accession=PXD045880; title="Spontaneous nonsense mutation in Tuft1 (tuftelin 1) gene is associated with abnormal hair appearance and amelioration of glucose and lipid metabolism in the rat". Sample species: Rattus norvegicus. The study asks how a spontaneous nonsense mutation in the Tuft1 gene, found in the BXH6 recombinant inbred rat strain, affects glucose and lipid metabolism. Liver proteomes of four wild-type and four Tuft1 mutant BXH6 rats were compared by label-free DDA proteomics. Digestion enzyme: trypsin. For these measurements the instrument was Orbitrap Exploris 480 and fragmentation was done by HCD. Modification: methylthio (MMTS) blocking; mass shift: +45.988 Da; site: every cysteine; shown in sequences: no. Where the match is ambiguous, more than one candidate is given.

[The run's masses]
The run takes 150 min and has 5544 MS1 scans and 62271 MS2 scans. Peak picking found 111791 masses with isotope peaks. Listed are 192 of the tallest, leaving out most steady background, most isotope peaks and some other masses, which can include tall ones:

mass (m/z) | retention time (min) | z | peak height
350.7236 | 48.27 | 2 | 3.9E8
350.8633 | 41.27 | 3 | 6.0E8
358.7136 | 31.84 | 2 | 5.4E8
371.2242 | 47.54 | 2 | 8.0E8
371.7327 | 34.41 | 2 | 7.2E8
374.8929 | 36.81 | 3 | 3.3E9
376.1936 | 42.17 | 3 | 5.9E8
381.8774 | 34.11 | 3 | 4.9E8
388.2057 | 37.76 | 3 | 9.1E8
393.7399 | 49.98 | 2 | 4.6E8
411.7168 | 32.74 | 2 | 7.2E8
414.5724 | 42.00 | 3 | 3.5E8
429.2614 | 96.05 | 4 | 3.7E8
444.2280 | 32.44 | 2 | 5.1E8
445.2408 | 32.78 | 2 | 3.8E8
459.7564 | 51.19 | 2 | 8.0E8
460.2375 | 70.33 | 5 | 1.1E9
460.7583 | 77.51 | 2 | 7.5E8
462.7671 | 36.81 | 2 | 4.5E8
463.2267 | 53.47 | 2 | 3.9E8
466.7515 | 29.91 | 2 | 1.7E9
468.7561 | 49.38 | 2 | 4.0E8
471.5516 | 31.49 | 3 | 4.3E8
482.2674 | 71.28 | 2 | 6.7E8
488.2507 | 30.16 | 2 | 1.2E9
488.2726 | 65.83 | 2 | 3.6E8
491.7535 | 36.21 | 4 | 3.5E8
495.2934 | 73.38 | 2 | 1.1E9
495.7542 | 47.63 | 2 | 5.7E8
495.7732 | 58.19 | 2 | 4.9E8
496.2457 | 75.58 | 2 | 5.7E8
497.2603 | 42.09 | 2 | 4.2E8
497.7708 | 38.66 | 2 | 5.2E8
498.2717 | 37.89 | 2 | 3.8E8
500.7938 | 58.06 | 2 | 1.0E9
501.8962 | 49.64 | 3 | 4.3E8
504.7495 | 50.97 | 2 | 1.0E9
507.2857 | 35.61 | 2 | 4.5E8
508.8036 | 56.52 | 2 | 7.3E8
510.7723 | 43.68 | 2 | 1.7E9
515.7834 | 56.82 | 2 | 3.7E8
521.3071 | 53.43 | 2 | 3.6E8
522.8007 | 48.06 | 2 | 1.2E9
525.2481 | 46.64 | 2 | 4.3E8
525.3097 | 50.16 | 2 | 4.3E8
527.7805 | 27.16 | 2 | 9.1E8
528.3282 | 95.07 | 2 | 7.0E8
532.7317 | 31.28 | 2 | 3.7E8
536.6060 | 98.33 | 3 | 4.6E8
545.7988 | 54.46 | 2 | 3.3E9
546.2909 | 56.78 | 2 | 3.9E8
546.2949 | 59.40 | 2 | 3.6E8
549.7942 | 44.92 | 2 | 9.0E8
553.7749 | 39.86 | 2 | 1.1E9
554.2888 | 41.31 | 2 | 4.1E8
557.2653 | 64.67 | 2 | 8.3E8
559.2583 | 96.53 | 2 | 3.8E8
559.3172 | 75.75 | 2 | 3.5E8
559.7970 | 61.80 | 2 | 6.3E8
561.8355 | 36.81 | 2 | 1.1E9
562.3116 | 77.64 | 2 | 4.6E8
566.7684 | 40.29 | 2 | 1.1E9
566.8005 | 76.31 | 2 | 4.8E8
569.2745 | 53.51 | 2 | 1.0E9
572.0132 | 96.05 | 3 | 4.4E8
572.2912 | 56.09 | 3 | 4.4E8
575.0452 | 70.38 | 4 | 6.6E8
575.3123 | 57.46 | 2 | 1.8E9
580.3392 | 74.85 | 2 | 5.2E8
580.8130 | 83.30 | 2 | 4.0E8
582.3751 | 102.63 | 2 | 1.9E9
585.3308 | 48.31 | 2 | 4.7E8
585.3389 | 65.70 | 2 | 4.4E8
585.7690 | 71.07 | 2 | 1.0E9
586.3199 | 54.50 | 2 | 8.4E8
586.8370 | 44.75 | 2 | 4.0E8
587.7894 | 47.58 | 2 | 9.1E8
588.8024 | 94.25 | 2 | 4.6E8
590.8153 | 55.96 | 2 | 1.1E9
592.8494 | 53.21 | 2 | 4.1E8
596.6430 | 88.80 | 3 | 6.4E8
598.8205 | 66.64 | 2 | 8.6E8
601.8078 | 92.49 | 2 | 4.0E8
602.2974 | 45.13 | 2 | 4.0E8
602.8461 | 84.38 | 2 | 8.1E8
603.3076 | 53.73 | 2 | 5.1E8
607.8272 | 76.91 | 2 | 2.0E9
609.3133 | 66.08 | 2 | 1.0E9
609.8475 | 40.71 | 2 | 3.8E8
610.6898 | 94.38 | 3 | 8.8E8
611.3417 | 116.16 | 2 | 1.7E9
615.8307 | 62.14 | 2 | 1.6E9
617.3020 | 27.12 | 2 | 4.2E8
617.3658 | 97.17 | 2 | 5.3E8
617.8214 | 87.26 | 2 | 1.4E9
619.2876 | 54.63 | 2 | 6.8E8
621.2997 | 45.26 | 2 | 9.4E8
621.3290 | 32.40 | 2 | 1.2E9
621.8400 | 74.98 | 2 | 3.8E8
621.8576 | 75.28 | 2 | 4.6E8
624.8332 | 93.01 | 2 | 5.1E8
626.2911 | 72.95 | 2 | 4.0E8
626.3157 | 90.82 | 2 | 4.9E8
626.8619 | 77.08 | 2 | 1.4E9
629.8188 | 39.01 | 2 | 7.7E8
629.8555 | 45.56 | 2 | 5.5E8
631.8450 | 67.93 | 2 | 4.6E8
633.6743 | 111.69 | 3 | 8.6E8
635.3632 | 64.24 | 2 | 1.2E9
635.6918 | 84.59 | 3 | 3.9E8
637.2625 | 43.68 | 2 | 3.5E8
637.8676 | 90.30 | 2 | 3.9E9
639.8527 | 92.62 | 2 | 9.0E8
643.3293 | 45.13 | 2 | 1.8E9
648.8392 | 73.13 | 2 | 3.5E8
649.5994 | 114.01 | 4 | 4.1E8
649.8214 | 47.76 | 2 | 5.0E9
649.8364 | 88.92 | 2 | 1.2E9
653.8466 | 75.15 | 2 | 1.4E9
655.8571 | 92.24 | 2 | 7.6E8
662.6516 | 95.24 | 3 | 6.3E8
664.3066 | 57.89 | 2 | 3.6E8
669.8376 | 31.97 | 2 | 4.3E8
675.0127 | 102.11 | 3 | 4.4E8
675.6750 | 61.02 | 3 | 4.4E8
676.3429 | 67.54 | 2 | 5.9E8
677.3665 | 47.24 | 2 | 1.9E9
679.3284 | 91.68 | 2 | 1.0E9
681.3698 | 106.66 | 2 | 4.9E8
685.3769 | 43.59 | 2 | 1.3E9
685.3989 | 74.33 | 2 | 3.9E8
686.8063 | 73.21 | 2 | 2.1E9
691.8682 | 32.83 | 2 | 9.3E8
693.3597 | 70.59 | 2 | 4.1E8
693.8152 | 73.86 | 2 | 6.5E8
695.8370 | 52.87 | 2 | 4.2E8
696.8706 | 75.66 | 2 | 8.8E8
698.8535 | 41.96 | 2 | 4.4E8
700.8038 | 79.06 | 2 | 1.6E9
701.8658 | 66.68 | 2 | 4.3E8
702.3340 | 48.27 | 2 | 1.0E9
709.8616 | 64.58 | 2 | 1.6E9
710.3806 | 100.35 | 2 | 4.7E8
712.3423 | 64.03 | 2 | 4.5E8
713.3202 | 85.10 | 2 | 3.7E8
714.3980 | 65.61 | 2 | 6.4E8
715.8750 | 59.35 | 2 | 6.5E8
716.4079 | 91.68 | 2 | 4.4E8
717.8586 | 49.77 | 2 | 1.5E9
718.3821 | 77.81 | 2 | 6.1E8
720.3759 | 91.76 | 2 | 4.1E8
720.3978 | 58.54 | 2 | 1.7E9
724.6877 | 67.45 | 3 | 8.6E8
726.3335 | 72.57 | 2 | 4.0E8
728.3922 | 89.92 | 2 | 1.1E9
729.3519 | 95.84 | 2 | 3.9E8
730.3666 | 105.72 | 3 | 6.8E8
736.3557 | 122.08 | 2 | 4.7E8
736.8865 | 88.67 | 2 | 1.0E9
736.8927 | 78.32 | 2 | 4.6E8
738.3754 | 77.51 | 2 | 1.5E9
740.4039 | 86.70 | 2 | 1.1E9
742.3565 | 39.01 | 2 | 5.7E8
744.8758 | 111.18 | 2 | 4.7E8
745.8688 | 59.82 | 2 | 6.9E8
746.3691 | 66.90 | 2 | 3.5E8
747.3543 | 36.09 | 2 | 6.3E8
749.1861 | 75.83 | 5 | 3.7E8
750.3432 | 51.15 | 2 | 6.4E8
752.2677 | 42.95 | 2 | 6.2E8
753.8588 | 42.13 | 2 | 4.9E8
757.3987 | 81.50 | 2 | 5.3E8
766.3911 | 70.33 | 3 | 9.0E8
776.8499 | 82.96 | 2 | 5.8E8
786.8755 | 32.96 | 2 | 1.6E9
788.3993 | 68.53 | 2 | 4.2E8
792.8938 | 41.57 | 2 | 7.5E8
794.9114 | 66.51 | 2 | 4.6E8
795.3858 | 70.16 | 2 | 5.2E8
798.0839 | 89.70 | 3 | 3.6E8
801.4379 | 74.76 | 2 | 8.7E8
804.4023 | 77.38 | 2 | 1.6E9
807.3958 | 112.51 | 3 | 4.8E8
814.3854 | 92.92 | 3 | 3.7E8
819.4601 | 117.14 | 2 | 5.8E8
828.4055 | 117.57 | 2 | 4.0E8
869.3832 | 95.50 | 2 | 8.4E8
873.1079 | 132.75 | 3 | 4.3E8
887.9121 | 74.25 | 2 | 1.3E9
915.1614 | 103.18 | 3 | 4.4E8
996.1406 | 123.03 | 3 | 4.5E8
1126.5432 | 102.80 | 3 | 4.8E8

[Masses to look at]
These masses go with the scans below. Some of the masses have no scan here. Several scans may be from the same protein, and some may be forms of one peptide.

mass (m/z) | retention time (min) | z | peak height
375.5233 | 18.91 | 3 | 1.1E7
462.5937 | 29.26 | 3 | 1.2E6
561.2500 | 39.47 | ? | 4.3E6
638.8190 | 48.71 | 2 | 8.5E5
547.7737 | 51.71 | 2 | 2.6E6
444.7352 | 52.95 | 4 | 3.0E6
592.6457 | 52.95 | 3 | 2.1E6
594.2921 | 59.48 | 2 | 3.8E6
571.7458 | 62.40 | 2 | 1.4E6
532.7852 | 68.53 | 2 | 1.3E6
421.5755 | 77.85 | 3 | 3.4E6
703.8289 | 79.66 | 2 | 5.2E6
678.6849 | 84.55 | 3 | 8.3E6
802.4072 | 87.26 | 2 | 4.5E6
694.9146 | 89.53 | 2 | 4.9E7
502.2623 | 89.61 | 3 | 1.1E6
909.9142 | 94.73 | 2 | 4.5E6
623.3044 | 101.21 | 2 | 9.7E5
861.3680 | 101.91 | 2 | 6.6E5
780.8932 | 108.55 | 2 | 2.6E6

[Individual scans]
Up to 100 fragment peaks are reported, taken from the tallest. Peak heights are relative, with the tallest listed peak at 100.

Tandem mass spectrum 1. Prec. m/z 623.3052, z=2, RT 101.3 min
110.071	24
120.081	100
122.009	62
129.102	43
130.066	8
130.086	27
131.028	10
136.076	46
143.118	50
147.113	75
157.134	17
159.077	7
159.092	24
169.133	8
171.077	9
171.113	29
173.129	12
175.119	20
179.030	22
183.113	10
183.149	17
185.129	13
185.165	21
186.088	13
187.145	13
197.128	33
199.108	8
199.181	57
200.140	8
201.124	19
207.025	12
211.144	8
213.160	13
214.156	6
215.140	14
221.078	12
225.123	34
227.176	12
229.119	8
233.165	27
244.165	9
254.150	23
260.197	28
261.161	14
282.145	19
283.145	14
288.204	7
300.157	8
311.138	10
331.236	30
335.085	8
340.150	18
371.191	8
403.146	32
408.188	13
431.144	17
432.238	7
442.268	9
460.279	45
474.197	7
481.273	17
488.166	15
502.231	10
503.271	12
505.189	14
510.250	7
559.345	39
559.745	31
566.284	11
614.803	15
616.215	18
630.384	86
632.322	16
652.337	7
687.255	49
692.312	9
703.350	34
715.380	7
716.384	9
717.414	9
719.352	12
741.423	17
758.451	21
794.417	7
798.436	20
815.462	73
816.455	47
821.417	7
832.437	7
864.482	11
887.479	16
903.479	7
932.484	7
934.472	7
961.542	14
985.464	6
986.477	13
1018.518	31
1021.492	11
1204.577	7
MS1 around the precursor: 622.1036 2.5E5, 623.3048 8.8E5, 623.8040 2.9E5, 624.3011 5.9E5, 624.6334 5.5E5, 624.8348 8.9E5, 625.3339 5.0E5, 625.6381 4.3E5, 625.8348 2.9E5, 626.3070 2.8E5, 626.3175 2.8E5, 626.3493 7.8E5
Assigned peaks:
* 630.384 = y6
* 147.113 = y1
* 815.462 = y8
* 687.255 = b7
* 460.279 = y4
* 129.102 = y1-H2O
* 559.345 = y5
* 225.123 = b2
* 197.128 = a2
* 403.146 = a4
* 331.236 = y3
* 260.197 = y2
* 130.086 = y1-NH3
* 254.150 = a3
* 758.451 = y7
* 798.436 = y8-NH3
* 282.145 = b3
* 616.215 = b6
* 741.423 = y7-NH3
* 431.144 = b4
* 488.166 = b5
* 1021.492 = y10
* 502.231 = y10-H2O^2+
* 442.268 = y4-H2O
* 371.191 = AVEA internal
* 335.085 = CGQ internal
* 300.157 = AVE internal
What it could be: {"(-17.03)-QLGCGQAVEALK": 0.99}

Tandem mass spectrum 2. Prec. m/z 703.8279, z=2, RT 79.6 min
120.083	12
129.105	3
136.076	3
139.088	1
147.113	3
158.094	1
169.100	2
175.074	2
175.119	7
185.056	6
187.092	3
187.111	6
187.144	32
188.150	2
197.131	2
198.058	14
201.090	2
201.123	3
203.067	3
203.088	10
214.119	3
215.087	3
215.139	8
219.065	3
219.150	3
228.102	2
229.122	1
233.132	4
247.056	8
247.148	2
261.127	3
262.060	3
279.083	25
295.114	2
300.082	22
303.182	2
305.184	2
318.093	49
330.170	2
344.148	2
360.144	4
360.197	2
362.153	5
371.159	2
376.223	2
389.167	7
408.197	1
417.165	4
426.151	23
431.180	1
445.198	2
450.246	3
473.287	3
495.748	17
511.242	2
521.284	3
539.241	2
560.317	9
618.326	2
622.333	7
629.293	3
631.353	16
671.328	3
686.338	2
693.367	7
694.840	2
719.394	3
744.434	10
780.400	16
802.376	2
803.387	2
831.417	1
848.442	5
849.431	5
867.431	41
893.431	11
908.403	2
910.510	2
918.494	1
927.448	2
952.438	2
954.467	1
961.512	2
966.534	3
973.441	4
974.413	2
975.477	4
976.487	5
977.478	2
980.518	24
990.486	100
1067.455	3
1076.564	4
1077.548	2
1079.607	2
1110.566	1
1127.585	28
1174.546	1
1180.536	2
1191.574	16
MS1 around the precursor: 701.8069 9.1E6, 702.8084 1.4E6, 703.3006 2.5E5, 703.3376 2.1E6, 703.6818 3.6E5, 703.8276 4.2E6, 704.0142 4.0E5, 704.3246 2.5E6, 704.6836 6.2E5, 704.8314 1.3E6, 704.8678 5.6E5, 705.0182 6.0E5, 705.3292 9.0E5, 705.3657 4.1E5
Assigned peaks:
* 990.486 = y9
* 318.093 = b3
* 300.082 = b3-H2O
* 495.748 = y9^2+
* 631.353 = y6
* 893.431 = y8
* 744.434 = y7
* 560.317 = y5
* 389.167 = a4
* 175.119 = y1
* 185.056 = b2-H2O
* 417.165 = b4
* 360.144 = PCI internal
* 203.067 = b2
* 473.287 = y4
* 175.074 = a2
* 431.180 = PCIA internal
* 158.094 = y1-NH3
What it could be: {"DSDVPCIASGQLR": 0.99}
Probably mixed in: M(+15.99)MFLSSATAFQR (2+), giving b2 279.083, b3 426.151, y3 450.246, y4 521.284, y5 622.333, y6 693.367, y7 780.400, y8 867.431, y9 980.518, y10 1127.585

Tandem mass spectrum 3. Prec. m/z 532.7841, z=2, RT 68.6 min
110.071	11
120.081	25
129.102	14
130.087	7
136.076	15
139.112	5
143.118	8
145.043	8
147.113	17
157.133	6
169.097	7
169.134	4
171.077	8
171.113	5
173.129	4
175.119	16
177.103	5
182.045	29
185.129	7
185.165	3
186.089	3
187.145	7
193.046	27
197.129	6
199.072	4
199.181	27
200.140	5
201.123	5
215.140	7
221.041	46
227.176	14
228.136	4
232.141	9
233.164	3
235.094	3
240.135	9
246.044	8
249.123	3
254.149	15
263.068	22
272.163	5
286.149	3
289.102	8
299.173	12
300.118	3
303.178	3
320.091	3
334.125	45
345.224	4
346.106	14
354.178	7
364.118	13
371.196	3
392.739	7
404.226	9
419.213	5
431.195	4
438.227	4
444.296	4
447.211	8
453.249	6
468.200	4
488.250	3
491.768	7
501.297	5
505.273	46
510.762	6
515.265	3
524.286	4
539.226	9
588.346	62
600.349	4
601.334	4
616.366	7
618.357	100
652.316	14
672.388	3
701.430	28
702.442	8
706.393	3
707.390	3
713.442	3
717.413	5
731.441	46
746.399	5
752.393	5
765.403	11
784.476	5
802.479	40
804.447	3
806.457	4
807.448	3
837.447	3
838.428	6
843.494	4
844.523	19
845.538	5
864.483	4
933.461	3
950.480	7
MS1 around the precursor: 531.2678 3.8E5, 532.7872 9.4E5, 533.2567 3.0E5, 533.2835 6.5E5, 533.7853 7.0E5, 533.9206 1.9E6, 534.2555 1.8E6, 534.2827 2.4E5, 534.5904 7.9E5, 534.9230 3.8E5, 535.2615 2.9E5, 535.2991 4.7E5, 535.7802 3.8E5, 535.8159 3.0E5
Assigned peaks:
* 618.357 = y5
* 505.273 = y4
* 221.041 = b2
* 731.441 = y6
* 334.125 = b3
* 193.046 = a2
* 844.523 = y7
* 175.119 = y1
* 404.226 = y3
* 447.211 = b4
* 419.213 = a4
* 601.334 = y5-NH3
* 600.349 = y5-H2O
* 286.149 = y2-NH3
* 303.178 = y2
* 488.250 = y4-NH3
What it could be: {"ACLILTTQR": 0.99}

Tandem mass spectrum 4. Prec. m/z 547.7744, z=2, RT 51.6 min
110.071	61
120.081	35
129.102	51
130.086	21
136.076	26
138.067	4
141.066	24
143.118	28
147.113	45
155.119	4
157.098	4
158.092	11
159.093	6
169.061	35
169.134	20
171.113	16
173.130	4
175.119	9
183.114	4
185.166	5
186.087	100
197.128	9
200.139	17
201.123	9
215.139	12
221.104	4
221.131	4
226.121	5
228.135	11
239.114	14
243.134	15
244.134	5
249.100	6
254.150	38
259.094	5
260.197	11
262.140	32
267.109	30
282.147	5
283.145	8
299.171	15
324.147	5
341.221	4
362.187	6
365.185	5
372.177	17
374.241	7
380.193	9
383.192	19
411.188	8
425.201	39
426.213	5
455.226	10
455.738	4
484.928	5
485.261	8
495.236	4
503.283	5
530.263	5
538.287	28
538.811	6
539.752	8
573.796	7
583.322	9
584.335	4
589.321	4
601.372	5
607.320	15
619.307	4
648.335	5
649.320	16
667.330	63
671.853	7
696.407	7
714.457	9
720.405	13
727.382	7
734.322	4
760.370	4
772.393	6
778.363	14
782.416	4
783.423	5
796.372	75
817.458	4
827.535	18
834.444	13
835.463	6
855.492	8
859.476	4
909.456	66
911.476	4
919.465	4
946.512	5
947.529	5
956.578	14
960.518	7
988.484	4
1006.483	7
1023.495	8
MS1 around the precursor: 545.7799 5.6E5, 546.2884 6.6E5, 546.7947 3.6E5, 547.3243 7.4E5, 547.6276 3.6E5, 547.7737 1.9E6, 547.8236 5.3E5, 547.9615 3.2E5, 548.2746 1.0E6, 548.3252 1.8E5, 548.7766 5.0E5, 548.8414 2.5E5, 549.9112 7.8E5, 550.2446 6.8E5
Assigned peaks:
* 186.087 = b2
* 796.372 = y6
* 909.456 = y7
* 667.330 = y5
* 129.102 = y1-H2O
* 147.113 = y1
* 425.201 = y3
* 169.061 = b2-NH3
* 262.140 = y2
* 538.287 = y4
* 136.076 = Y immonium
* 130.086 = y1-NH3
* 200.139 = NL-CO internal
* 372.177 = LEE internal
* 649.320 = y5-H2O
* 243.134 = LE internal
* 299.171 = b3
* 778.363 = y6-H2O
* 215.139 = LE-CO internal
* 158.092 = a2
* 228.135 = NL internal
* 411.188 = b4-NH3
* 485.261 = LEEL internal
* 1023.495 = y8
* 282.147 = b3-NH3
* 259.094 = EE internal
What it could be: {"ANLEELYDK": 0.99}

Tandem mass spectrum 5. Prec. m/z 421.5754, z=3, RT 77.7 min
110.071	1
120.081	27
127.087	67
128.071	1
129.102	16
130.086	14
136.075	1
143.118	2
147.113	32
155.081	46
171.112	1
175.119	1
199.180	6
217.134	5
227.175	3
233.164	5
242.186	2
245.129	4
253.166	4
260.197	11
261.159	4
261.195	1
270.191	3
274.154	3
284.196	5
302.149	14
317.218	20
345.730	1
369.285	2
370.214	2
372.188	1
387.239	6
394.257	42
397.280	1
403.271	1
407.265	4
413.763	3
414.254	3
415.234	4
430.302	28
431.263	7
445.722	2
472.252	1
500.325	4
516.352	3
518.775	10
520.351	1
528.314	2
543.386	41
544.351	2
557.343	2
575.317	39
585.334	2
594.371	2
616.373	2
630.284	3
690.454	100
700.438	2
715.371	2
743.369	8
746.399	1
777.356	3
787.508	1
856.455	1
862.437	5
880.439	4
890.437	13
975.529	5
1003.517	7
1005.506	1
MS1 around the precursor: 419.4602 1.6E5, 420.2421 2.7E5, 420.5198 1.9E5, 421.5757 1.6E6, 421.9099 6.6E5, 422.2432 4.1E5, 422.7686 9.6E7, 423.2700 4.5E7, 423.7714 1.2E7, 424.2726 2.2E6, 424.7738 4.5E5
Assigned peaks:
* 575.317 = y10^2+
* 147.113 = y1
* 120.081 = F immonium
* 129.102 = y1-H2O
* 130.086 = y1-NH3
* 260.197 = y2
* 518.775 = y9^2+
* 743.369 = b7
* 1003.517 = b9
* 199.180 = a2
* 975.529 = a9
* 880.439 = y8
* 407.265 = y3
* 227.175 = b2
* 715.371 = a7
* 594.371 = b6
* 242.186 = y2-H2O
* 856.455 = b8
* 372.188 = b7^2+
* 520.351 = y4
What it could be: {"ILRPGGCLFLK": 0.99}

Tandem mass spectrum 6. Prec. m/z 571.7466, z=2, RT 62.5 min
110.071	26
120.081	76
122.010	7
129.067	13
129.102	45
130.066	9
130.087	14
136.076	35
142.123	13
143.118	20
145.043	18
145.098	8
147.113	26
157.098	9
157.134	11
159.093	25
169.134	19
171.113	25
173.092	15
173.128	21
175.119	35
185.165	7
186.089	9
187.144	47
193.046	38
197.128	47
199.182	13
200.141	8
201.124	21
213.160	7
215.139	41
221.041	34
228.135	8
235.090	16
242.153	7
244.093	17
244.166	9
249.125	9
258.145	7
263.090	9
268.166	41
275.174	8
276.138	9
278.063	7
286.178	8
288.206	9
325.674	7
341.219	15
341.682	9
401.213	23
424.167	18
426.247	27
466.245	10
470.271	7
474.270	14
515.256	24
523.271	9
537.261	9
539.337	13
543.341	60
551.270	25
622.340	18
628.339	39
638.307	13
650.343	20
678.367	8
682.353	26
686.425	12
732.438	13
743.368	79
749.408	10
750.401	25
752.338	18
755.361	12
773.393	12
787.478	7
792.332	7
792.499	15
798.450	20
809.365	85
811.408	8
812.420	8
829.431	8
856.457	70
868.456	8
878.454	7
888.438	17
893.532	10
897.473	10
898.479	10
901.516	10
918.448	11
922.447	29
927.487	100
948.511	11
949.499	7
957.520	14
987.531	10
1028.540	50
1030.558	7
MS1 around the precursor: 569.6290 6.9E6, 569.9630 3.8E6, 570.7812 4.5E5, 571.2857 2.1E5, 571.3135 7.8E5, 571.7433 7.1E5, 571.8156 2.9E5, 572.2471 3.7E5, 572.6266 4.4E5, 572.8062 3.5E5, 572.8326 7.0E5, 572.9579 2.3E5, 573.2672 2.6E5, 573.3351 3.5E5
Assigned peaks:
* 809.365 = y7
* 129.102 = y1-H2O
* 193.046 = a2
* 221.041 = b2
* 922.447 = y8
* 147.113 = y1
* 424.167 = y3
* 752.338 = y6
* 130.087 = y1-NH3
* 638.307 = y5
* 537.261 = y4
* 275.174 = y2
* 258.145 = y2-NH3
* 792.332 = y7-NH3
What it could be: {"ACIGNTLCQK": 0.99}

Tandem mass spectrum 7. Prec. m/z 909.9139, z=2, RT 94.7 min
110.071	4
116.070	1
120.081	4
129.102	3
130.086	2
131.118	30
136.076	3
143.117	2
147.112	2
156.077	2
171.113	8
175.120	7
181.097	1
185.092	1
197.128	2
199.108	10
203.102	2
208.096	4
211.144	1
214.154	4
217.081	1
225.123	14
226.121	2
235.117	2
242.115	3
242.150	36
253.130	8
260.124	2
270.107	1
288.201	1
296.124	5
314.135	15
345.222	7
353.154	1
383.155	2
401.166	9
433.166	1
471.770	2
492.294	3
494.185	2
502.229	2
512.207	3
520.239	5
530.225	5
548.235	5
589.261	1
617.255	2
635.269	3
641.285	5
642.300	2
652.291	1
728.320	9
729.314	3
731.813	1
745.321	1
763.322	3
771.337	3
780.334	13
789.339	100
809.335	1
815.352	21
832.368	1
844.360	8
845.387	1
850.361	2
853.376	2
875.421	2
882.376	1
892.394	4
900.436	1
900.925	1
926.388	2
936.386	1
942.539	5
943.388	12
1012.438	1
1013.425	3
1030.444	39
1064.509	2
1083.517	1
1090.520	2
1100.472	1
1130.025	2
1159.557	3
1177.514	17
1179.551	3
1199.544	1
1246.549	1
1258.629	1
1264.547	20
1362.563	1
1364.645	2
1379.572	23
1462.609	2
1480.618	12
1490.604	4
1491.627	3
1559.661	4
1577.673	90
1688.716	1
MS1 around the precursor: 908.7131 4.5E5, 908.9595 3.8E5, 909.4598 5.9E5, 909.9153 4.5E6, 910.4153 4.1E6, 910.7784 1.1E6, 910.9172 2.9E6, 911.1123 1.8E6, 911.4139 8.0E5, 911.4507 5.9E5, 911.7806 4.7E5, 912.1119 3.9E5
Assigned peaks:
* 789.339 = y14^2+
* 1577.673 = y14
* 1030.444 = y9
* 242.150 = b2
* 1379.572 = y12
* 815.352 = y7
* 1264.547 = y11
* 1177.514 = y10
* 314.135 = PTD internal
* 225.123 = b2-NH3
* 780.334 = y14-H2O^2+
* 1480.618 = y13
* 199.108 = PT internal
* 728.320 = y6
* 401.166 = PTDS internal
* 171.113 = GL internal
* 844.360 = y15-H2O^2+
* 175.120 = y1
* 345.222 = y3
* 641.285 = y5
* 548.235 = PTDSF internal
* 296.124 = PTD-H2O internal
* 1559.661 = y14-H2O
* 214.154 = a2
* 120.081 = F immonium
* 492.294 = y4
* 635.269 = PTDSFS internal
* 1013.425 = y9-NH3
* 926.388 = y8-NH3
* 853.376 = y15^2+
* 1462.609 = y13-H2O
* 226.121 = QP internal
* 143.117 = GL-CO internal
* 1012.438 = y9-H2O
* 589.261 = y10^2+
* 731.813 = y13-H2O^2+
* 181.097 = PT-H2O internal
* 288.201 = y2
* 217.081 = TD internal
* 1688.716 = y15-NH3
What it could be: {"LQPTDSFSQSSCFGLR": 0.99}

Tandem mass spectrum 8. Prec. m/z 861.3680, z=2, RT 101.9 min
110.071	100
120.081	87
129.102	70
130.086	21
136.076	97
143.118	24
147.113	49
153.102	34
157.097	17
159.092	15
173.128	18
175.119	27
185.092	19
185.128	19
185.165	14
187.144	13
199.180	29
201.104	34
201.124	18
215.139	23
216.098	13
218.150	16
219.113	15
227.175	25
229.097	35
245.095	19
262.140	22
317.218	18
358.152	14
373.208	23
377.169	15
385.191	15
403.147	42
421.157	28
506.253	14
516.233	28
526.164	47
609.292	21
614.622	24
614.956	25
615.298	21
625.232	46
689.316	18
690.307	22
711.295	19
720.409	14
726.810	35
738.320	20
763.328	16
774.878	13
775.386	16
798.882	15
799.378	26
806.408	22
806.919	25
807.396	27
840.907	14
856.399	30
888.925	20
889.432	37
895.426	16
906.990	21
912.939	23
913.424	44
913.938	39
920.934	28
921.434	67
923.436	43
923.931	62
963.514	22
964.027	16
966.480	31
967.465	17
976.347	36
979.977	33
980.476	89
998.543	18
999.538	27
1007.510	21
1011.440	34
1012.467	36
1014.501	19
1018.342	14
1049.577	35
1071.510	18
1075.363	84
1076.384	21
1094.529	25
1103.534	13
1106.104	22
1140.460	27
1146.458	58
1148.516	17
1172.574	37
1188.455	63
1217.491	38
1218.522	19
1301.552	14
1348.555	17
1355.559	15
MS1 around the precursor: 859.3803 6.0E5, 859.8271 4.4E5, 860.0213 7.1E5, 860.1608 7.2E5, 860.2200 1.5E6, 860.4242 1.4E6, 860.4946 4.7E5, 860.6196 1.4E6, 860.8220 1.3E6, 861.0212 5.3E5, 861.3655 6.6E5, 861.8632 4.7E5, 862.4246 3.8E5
Assigned peaks:
* 129.102 = y1-H2O
* 147.113 = y1
* 526.164 = y4
* 625.232 = y5
* 726.810 = y12^2+
* 1140.460 = y9
* 262.140 = y2
* 130.086 = y1-NH3
* 738.320 = y6
* 711.295 = b7
* 377.169 = y3
* 1355.559 = y11
* 159.092 = W immonium
What it could be: {"(-17.03)-QASPSQESWIVCDDK": 0.90}

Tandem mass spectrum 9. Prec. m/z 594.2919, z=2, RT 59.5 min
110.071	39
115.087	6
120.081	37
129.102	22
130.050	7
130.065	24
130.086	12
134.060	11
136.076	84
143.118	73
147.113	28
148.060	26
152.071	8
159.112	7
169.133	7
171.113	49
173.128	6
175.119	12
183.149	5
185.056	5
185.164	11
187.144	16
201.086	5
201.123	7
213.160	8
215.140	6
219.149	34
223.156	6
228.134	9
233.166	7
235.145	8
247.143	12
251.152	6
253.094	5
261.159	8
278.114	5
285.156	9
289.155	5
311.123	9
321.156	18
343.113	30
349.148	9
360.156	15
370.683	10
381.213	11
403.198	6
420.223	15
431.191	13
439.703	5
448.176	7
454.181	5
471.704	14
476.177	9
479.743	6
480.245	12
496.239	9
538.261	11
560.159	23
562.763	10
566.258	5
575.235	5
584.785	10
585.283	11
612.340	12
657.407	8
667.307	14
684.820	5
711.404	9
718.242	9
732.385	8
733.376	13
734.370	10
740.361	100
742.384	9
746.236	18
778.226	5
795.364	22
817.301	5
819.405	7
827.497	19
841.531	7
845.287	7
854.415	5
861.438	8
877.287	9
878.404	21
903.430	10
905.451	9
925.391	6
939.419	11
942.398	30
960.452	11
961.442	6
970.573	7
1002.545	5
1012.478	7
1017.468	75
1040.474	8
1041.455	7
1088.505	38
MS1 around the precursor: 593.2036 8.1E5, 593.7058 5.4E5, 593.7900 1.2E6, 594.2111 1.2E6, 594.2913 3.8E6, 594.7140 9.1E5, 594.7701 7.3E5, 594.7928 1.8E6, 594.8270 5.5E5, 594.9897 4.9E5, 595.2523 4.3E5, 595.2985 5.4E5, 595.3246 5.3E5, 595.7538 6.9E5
Assigned peaks:
* 740.361 = y6
* 136.076 = Y immonium
* 1017.468 = y9
* 143.118 = a2
* 171.113 = b2
* 1088.505 = y10
* 120.081 = F immonium
* 147.113 = y1
* 129.102 = y1-H2O
* 878.404 = b9
* 360.156 = PFD internal
* 431.191 = PFDA internal
* 130.086 = y1-NH3
* 585.283 = parent-H2O^2+
* 381.213 = y3
* 960.452 = y8
* 903.430 = y7
* 370.683 = y6^2+
* 285.156 = b4
* 496.239 = y4
* 349.148 = AGGY internal
* 228.134 = b3
* 278.114 = GGY internal
What it could be: {"VAGGYPFDAYK": 0.99}
Probably mixed in: FVM(+15.99)QEEFSR (2+), giving y1 175.119, b2 247.143, y4 538.261, y5 667.307, y6 795.364, y7 942.398

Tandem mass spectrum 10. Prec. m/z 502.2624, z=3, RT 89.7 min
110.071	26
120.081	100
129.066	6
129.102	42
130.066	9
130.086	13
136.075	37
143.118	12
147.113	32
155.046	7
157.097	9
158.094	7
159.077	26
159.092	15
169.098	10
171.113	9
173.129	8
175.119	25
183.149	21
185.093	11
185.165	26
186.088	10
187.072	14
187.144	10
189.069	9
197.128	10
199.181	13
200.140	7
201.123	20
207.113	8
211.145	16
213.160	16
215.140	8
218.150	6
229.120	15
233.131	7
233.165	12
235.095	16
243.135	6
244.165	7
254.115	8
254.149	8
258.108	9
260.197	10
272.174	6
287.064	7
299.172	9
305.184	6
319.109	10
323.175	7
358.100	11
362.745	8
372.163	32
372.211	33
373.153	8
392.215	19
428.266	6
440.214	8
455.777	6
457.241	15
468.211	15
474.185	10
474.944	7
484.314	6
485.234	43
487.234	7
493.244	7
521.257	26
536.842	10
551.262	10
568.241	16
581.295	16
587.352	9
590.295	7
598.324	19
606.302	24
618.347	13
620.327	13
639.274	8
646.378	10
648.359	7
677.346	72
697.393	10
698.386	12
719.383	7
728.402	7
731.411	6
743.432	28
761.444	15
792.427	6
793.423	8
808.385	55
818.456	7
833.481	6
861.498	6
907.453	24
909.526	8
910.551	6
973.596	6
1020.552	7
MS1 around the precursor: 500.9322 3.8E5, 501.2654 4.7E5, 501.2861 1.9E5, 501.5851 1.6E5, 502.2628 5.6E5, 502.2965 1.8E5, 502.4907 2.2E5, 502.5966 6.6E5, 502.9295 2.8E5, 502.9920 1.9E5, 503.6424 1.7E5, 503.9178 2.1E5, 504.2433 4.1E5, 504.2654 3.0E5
Assigned peaks:
* 677.346 = y7
* 808.385 = y8
* 485.234 = b5
* 129.102 = y1-H2O
* 147.113 = y1
* 159.077 = a2
* 521.257 = y5
* 907.453 = y9
* 201.123 = y2-NH3
* 598.324 = b6
* 392.215 = y4
* 581.295 = b6-NH3
* 468.211 = b5-NH3
* 457.241 = a5
* 187.072 = b2
* 620.327 = y6
* 130.086 = y1-NH3
* 697.393 = b7
* 258.108 = b3
* 299.172 = ANI internal
* 200.140 = y2-H2O
* 1020.552 = y10
* 305.184 = y3
* 218.150 = y2
What it could be: {"DAANILVMGVESSAK": 0.99}

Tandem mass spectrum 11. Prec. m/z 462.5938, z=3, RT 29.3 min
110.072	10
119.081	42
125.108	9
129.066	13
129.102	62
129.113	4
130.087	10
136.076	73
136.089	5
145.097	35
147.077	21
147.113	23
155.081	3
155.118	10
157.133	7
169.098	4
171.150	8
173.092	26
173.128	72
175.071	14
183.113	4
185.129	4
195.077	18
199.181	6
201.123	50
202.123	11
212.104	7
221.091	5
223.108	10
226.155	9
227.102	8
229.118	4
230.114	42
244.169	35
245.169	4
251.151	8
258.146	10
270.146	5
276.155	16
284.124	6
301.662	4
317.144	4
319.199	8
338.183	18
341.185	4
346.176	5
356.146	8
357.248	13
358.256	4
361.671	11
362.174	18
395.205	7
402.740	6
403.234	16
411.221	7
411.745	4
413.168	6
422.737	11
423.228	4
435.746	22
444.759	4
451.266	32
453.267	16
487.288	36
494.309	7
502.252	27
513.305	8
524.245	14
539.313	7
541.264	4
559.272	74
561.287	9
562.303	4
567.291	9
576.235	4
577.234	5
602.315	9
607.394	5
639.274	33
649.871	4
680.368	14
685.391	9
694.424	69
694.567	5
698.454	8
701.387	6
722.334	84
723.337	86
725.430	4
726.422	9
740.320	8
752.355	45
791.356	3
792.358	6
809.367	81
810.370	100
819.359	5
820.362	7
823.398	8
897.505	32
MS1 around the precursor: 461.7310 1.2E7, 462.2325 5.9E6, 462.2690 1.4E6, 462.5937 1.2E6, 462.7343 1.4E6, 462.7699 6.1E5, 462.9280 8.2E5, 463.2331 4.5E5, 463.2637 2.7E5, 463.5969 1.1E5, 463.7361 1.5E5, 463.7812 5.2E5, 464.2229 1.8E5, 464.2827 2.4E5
Assigned peaks:
* 129.102 = y1-H2O
* 201.123 = y2-NH3
* 487.288 = y5
* 897.505 = y9
* 147.113 = y1
* 147.077 = a2
* 175.071 = b2
* 130.087 = y1-NH3
* 602.315 = y6
* 685.391 = b7
* 513.305 = y10^2+
* 319.199 = y3
* 701.387 = y7
* 301.662 = y6^2+
* 649.871 = y13^2+
What it could be: {"SSSVKPVVDPATAK": 0.90}
Probably mixed in: TQSLHLPK (2+), giving b2 230.114, b3 317.144, y3 357.248, y4 494.309, b5 567.291, y5 607.394, y6 694.424

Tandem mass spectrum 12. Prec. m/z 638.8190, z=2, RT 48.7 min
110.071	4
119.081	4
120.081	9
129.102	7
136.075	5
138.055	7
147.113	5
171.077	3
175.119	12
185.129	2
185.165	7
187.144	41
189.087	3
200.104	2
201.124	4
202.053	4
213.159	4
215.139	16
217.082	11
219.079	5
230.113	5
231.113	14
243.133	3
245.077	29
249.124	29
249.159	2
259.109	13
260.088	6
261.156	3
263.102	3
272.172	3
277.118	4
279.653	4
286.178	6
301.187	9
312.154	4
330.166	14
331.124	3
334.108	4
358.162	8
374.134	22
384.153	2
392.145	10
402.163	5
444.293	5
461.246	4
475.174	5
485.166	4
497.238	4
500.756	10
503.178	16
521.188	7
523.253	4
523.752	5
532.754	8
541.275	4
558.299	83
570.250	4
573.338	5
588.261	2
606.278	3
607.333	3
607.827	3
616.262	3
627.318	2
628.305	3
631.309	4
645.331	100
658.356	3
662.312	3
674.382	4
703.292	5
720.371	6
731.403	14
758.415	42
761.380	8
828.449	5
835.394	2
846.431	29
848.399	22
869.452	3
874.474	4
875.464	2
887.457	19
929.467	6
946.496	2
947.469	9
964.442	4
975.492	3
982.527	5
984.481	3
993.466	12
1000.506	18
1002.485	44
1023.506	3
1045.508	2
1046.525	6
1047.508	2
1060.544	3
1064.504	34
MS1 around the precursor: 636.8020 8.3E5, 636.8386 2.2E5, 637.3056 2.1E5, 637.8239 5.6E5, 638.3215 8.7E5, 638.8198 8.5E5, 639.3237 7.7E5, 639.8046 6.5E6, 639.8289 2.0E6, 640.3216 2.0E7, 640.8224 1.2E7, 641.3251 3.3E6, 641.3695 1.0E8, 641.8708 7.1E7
Assigned peaks:
* 848.399 = y7
* 330.166 = b3
* 217.082 = b2
* 947.469 = y8
* 129.102 = y1-H2O
* 147.113 = y1
* 312.154 = b3-H2O
* 189.087 = a2
* 1060.544 = y9
* 261.156 = y2
What it could be: {"TDLVSEEELNK": 0.90}
Probably mixed in: EFDELSPSAQR (2+), giving y1 175.119, b2 277.118, b3 392.145, y4 461.246, b4 521.188, y5 558.299, y6 645.331, y7 758.415, y8 887.457, y9 1002.485

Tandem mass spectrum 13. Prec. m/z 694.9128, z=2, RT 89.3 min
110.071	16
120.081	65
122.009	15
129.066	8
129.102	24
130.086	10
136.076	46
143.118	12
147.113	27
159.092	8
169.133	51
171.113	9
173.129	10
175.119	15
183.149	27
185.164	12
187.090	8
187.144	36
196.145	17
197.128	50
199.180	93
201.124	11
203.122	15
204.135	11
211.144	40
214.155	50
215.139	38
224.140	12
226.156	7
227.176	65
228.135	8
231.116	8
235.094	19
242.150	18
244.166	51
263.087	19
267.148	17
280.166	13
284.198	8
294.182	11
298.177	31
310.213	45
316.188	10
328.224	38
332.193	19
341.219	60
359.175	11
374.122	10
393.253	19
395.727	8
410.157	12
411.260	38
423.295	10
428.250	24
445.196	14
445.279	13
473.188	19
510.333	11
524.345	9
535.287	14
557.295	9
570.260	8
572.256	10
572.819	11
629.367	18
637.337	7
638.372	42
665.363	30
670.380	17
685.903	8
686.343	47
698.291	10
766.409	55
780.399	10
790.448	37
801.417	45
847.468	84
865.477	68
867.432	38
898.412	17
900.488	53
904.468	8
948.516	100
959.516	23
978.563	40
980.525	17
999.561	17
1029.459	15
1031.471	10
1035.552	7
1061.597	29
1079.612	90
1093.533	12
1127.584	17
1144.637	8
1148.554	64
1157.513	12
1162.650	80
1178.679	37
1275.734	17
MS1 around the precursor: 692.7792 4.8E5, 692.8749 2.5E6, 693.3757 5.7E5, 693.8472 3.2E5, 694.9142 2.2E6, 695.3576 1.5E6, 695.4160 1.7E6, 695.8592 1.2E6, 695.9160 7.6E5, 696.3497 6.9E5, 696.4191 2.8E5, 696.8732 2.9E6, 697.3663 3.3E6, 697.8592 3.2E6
Assigned peaks:
* 1079.612 = y11
* 847.468 = y9-H2O
* 865.477 = y9
* 766.409 = y8
* 136.076 = Y immonium
* 310.213 = b3
* 638.372 = y13^2+
* 211.144 = b2
* 978.563 = y10
* 411.260 = b4
* 1178.679 = y12
* 298.177 = PVT internal
* 665.363 = y7
* 1061.597 = y11-H2O
* 147.113 = y1
* 183.149 = a2
* 129.102 = y1-H2O
* 428.250 = y5-NH3
* 332.193 = y4
* 393.253 = b4-H2O
* 629.367 = y13-H2O^2+
* 242.150 = LGA internal
* 1275.734 = y13
* 445.279 = y5
* 280.166 = PVT-H2O internal
* 510.333 = PVTIV internal
* 204.135 = y2
* 130.086 = y1-NH3
* 524.345 = b5
* 685.903 = parent-H2O^2+
What it could be: {"IPVTIVTGYLGAGK": 0.99}

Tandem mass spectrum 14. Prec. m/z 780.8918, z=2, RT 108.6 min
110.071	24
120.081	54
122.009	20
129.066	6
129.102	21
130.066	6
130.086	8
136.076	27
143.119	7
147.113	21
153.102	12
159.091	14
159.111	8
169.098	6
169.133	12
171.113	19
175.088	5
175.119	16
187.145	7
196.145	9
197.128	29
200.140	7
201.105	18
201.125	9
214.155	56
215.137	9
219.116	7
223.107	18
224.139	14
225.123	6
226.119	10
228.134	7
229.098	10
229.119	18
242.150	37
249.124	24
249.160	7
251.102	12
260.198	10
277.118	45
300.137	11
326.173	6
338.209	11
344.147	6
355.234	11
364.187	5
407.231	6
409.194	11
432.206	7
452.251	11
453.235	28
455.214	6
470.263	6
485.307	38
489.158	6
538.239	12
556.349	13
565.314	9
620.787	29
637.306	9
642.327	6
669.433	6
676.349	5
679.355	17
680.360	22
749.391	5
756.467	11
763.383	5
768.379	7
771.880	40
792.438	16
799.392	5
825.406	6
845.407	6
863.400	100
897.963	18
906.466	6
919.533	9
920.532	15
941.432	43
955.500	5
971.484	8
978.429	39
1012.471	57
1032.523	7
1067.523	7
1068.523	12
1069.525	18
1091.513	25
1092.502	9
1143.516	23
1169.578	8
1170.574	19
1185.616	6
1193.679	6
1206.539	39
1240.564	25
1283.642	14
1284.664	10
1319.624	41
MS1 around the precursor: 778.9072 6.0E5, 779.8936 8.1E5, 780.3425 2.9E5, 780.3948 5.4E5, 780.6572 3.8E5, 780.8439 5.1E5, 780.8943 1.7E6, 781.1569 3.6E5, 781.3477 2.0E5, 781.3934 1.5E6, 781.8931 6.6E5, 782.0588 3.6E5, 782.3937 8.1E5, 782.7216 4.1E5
Assigned peaks:
* 863.400 = y7
* 214.155 = a2
* 1319.624 = y11
* 771.880 = parent-H2O^2+
* 1206.539 = y10
* 978.429 = y8
* 242.150 = b2
* 453.235 = b4-NH3
* 1091.513 = y9
* 680.360 = b6-H2O
* 129.102 = y1-H2O
* 147.113 = y1
* 224.139 = b2-H2O
* 538.239 = y4
* 409.194 = y3
* 452.251 = b4-H2O
* 338.209 = b3-NH3
* 355.234 = b3
* 260.198 = y2
* 637.306 = y5
* 130.086 = y1-NH3
* 432.206 = y7^2+
* 225.123 = b2-NH3
* 906.466 = b8-H2O
* 326.173 = LDP internal
* 455.214 = LDPE internal
* 470.263 = b4
* 344.147 = DLD internal
What it could be: {"QLLDLDPEVECLK": 0.99}
Probably mixed in: LGCPMACLNYNIR (2+), giving b2 171.113, y1 175.119, y4 565.314, y5 679.355, y6 792.438, y7 941.432, y8 1012.471, y9 1143.516, y10 1240.564

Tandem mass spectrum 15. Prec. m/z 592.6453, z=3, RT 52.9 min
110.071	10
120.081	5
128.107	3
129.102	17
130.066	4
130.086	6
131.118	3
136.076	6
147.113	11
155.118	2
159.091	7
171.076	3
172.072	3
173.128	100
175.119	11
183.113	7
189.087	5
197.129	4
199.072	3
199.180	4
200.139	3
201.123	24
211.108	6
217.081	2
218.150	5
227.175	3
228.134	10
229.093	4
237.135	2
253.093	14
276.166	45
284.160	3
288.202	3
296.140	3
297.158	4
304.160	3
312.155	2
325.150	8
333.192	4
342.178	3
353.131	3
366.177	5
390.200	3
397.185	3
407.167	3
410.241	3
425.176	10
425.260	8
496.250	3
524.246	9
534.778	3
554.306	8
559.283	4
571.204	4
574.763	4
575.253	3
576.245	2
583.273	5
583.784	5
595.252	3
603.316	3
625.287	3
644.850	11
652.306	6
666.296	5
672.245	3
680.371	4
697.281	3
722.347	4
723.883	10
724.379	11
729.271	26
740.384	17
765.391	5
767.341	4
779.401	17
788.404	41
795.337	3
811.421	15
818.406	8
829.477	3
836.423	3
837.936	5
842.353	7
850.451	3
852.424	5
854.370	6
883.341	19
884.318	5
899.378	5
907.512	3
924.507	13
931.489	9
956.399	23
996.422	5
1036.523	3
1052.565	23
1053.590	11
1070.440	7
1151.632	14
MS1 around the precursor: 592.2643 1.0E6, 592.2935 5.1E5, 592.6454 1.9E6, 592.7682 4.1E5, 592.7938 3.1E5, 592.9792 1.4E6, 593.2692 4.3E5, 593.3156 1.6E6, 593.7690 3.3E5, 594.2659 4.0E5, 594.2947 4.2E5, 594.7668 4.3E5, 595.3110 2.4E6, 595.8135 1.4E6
Assigned peaks:
* 173.128 = a2
* 788.404 = y13^2+
* 201.123 = b2
* 1052.565 = y8
* 740.384 = y5
* 779.401 = y13-H2O^2+
* 811.421 = y6
* 1151.632 = y9
* 924.507 = y7
* 644.850 = y10^2+
* 724.379 = y12^2+ M+1
* 175.119 = y1
* 110.071 = H immonium
* 723.883 = y12^2+
* 228.134 = VQ internal
* 425.176 = ESAH internal
* 554.306 = y4
* 425.260 = y3
* 159.091 = W immonium
* 183.113 = b2-H2O
* 837.936 = y14^2+
* 189.087 = ES-CO internal
* 852.424 = b8
* 680.371 = y11^2+
* 625.287 = b6
* 200.139 = VQ-CO internal
* 199.072 = ES-H2O internal
* 288.202 = y2
* 237.135 = HV internal
* 217.081 = ES internal
* 312.155 = b3-H2O
What it could be: {"TVESAHVQLAWEHIR": 0.99}

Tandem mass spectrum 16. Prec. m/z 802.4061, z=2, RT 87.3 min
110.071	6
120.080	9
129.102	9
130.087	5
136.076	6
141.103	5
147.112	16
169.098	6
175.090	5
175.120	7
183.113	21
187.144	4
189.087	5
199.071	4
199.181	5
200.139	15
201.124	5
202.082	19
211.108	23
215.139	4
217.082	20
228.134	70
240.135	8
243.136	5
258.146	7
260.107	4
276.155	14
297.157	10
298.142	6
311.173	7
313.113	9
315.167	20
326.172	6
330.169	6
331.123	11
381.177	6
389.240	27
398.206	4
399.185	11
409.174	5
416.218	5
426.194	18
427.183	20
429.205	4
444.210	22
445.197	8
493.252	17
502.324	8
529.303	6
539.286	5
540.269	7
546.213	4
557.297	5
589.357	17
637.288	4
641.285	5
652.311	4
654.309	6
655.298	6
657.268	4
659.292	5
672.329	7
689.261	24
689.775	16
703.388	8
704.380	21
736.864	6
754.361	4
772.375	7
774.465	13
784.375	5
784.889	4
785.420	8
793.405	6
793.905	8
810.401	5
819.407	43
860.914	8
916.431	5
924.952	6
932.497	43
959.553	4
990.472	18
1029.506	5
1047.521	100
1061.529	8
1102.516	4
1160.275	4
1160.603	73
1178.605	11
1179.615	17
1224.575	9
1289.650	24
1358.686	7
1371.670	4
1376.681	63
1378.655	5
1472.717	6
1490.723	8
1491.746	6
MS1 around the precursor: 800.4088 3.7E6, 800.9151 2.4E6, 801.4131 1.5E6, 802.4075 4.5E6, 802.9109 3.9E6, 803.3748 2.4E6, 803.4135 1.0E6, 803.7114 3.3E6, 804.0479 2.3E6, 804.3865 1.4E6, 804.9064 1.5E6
Assigned peaks:
* 1047.521 = y9
* 1160.603 = y10
* 228.134 = b2
* 1376.681 = y12
* 819.407 = y7
* 932.497 = y8
* 389.240 = y3
* 1289.650 = y11
* 211.108 = b2-NH3
* 444.210 = b4
* 183.113 = SI-H2O internal
* 704.380 = y6
* 217.082 = SE internal
* 427.183 = b4-NH3
* 315.167 = b3
* 202.082 = NS internal
* 426.194 = b4-H2O
* 589.357 = y5
* 147.112 = y1
* 200.139 = a2
* 276.155 = y2
* 331.123 = NSE internal
* 297.157 = b3-H2O
* 129.102 = y1-H2O
* 313.113 = NSE-H2O internal
* 1490.723 = y13
* 445.197 = SELD internal
* 793.905 = parent-H2O^2+ M+1
* 502.324 = y4
* 540.269 = b5-NH3
* 258.146 = y2-H2O
* 1472.717 = y13-H2O
* 654.309 = b6-H2O
* 298.142 = b3-NH3
* 793.405 = parent-H2O^2+
* 655.298 = b6-NH3
* 736.864 = y13-H2O^2+
* 557.297 = b5
* 130.087 = y1-NH3
* 243.136 = EL internal
* 539.286 = b5-H2O
* 189.087 = SE-CO internal
* 201.124 = SI internal
* 1029.506 = y9-H2O
* 199.071 = SE-H2O internal
* 215.139 = EL-CO internal
What it could be: {"LNSELDLDDSILEK": 0.99}

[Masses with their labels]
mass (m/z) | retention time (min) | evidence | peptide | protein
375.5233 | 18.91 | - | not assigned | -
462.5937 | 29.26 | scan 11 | SSSVKPVVDPATAK | Ciapin1
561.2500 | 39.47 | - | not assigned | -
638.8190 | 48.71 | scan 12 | TDLVSEEELNK | Zng1
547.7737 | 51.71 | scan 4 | ANLEELYDK | Rmnd1
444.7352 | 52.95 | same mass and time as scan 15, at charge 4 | TVESAHVQLAWEHIR | Ddc
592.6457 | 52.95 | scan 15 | TVESAHVQLAWEHIR | Ddc
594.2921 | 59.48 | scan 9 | VAGGYPFDAYK | Uba6
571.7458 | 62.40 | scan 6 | ACIGNTLCQK | Uba6
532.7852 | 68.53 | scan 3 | ACLILTTQR | Mtor
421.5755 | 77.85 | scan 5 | ILRPGGCLFLK | Ciapin1
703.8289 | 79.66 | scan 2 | DSDVPCIASGQLR | Cd163
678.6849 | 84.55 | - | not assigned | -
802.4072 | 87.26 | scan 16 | LNSELDLDDSILEK | Rmnd1
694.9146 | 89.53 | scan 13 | IPVTIVTGYLGAGK | Zng1
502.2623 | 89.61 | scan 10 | DAANILVMGVESSAK | Rmnd1
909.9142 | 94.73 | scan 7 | LQPTDSFSQSSCFGLR | Pbld
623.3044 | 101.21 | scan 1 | (-17.03)-QLGCGQAVEALK | Cd163
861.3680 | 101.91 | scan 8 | (-17.03)-QASPSQESWIVCDDK | Cd163
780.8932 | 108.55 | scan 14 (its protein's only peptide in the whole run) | QLLDLDPEVECLK | Golph3 (rests on one peptide)

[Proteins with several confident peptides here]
- Scans 1, 2 and 8: 3 peptides of Scavenger receptor cysteine-rich type 1 protein M130 (Cd163, A0A0G2JVY2). These scans cover residues 710-722, 916-930 and 971-982 of its 1151 residues.
- Scans 4, 10 and 16: 3 peptides of Required for meiotic nuclear division 1 homolog (Rmnd1, E9PU34). These scans cover residues 206-220, 290-303 and 381-389 of its 450 residues.
- Scans 5 and 11: 2 peptides of Anamorsin (Ciapin1, Q5XID1). These scans cover residues 86-96 and 181-194 of its 309 residues.
- Scans 6 and 9: 2 peptides of Ubiquitin-like modifier activating enzyme 6 (Uba6, A0ABK0LTY5). These scans cover residues 712-721 and 1176-1186 of its 1317 residues.
- Scans 12 and 13: 2 peptides of Zinc-regulated GTPase metalloprotein activator 1 (Zng1, Q99MB4). These scans cover residues 41-54 and 204-214 of its 394 residues.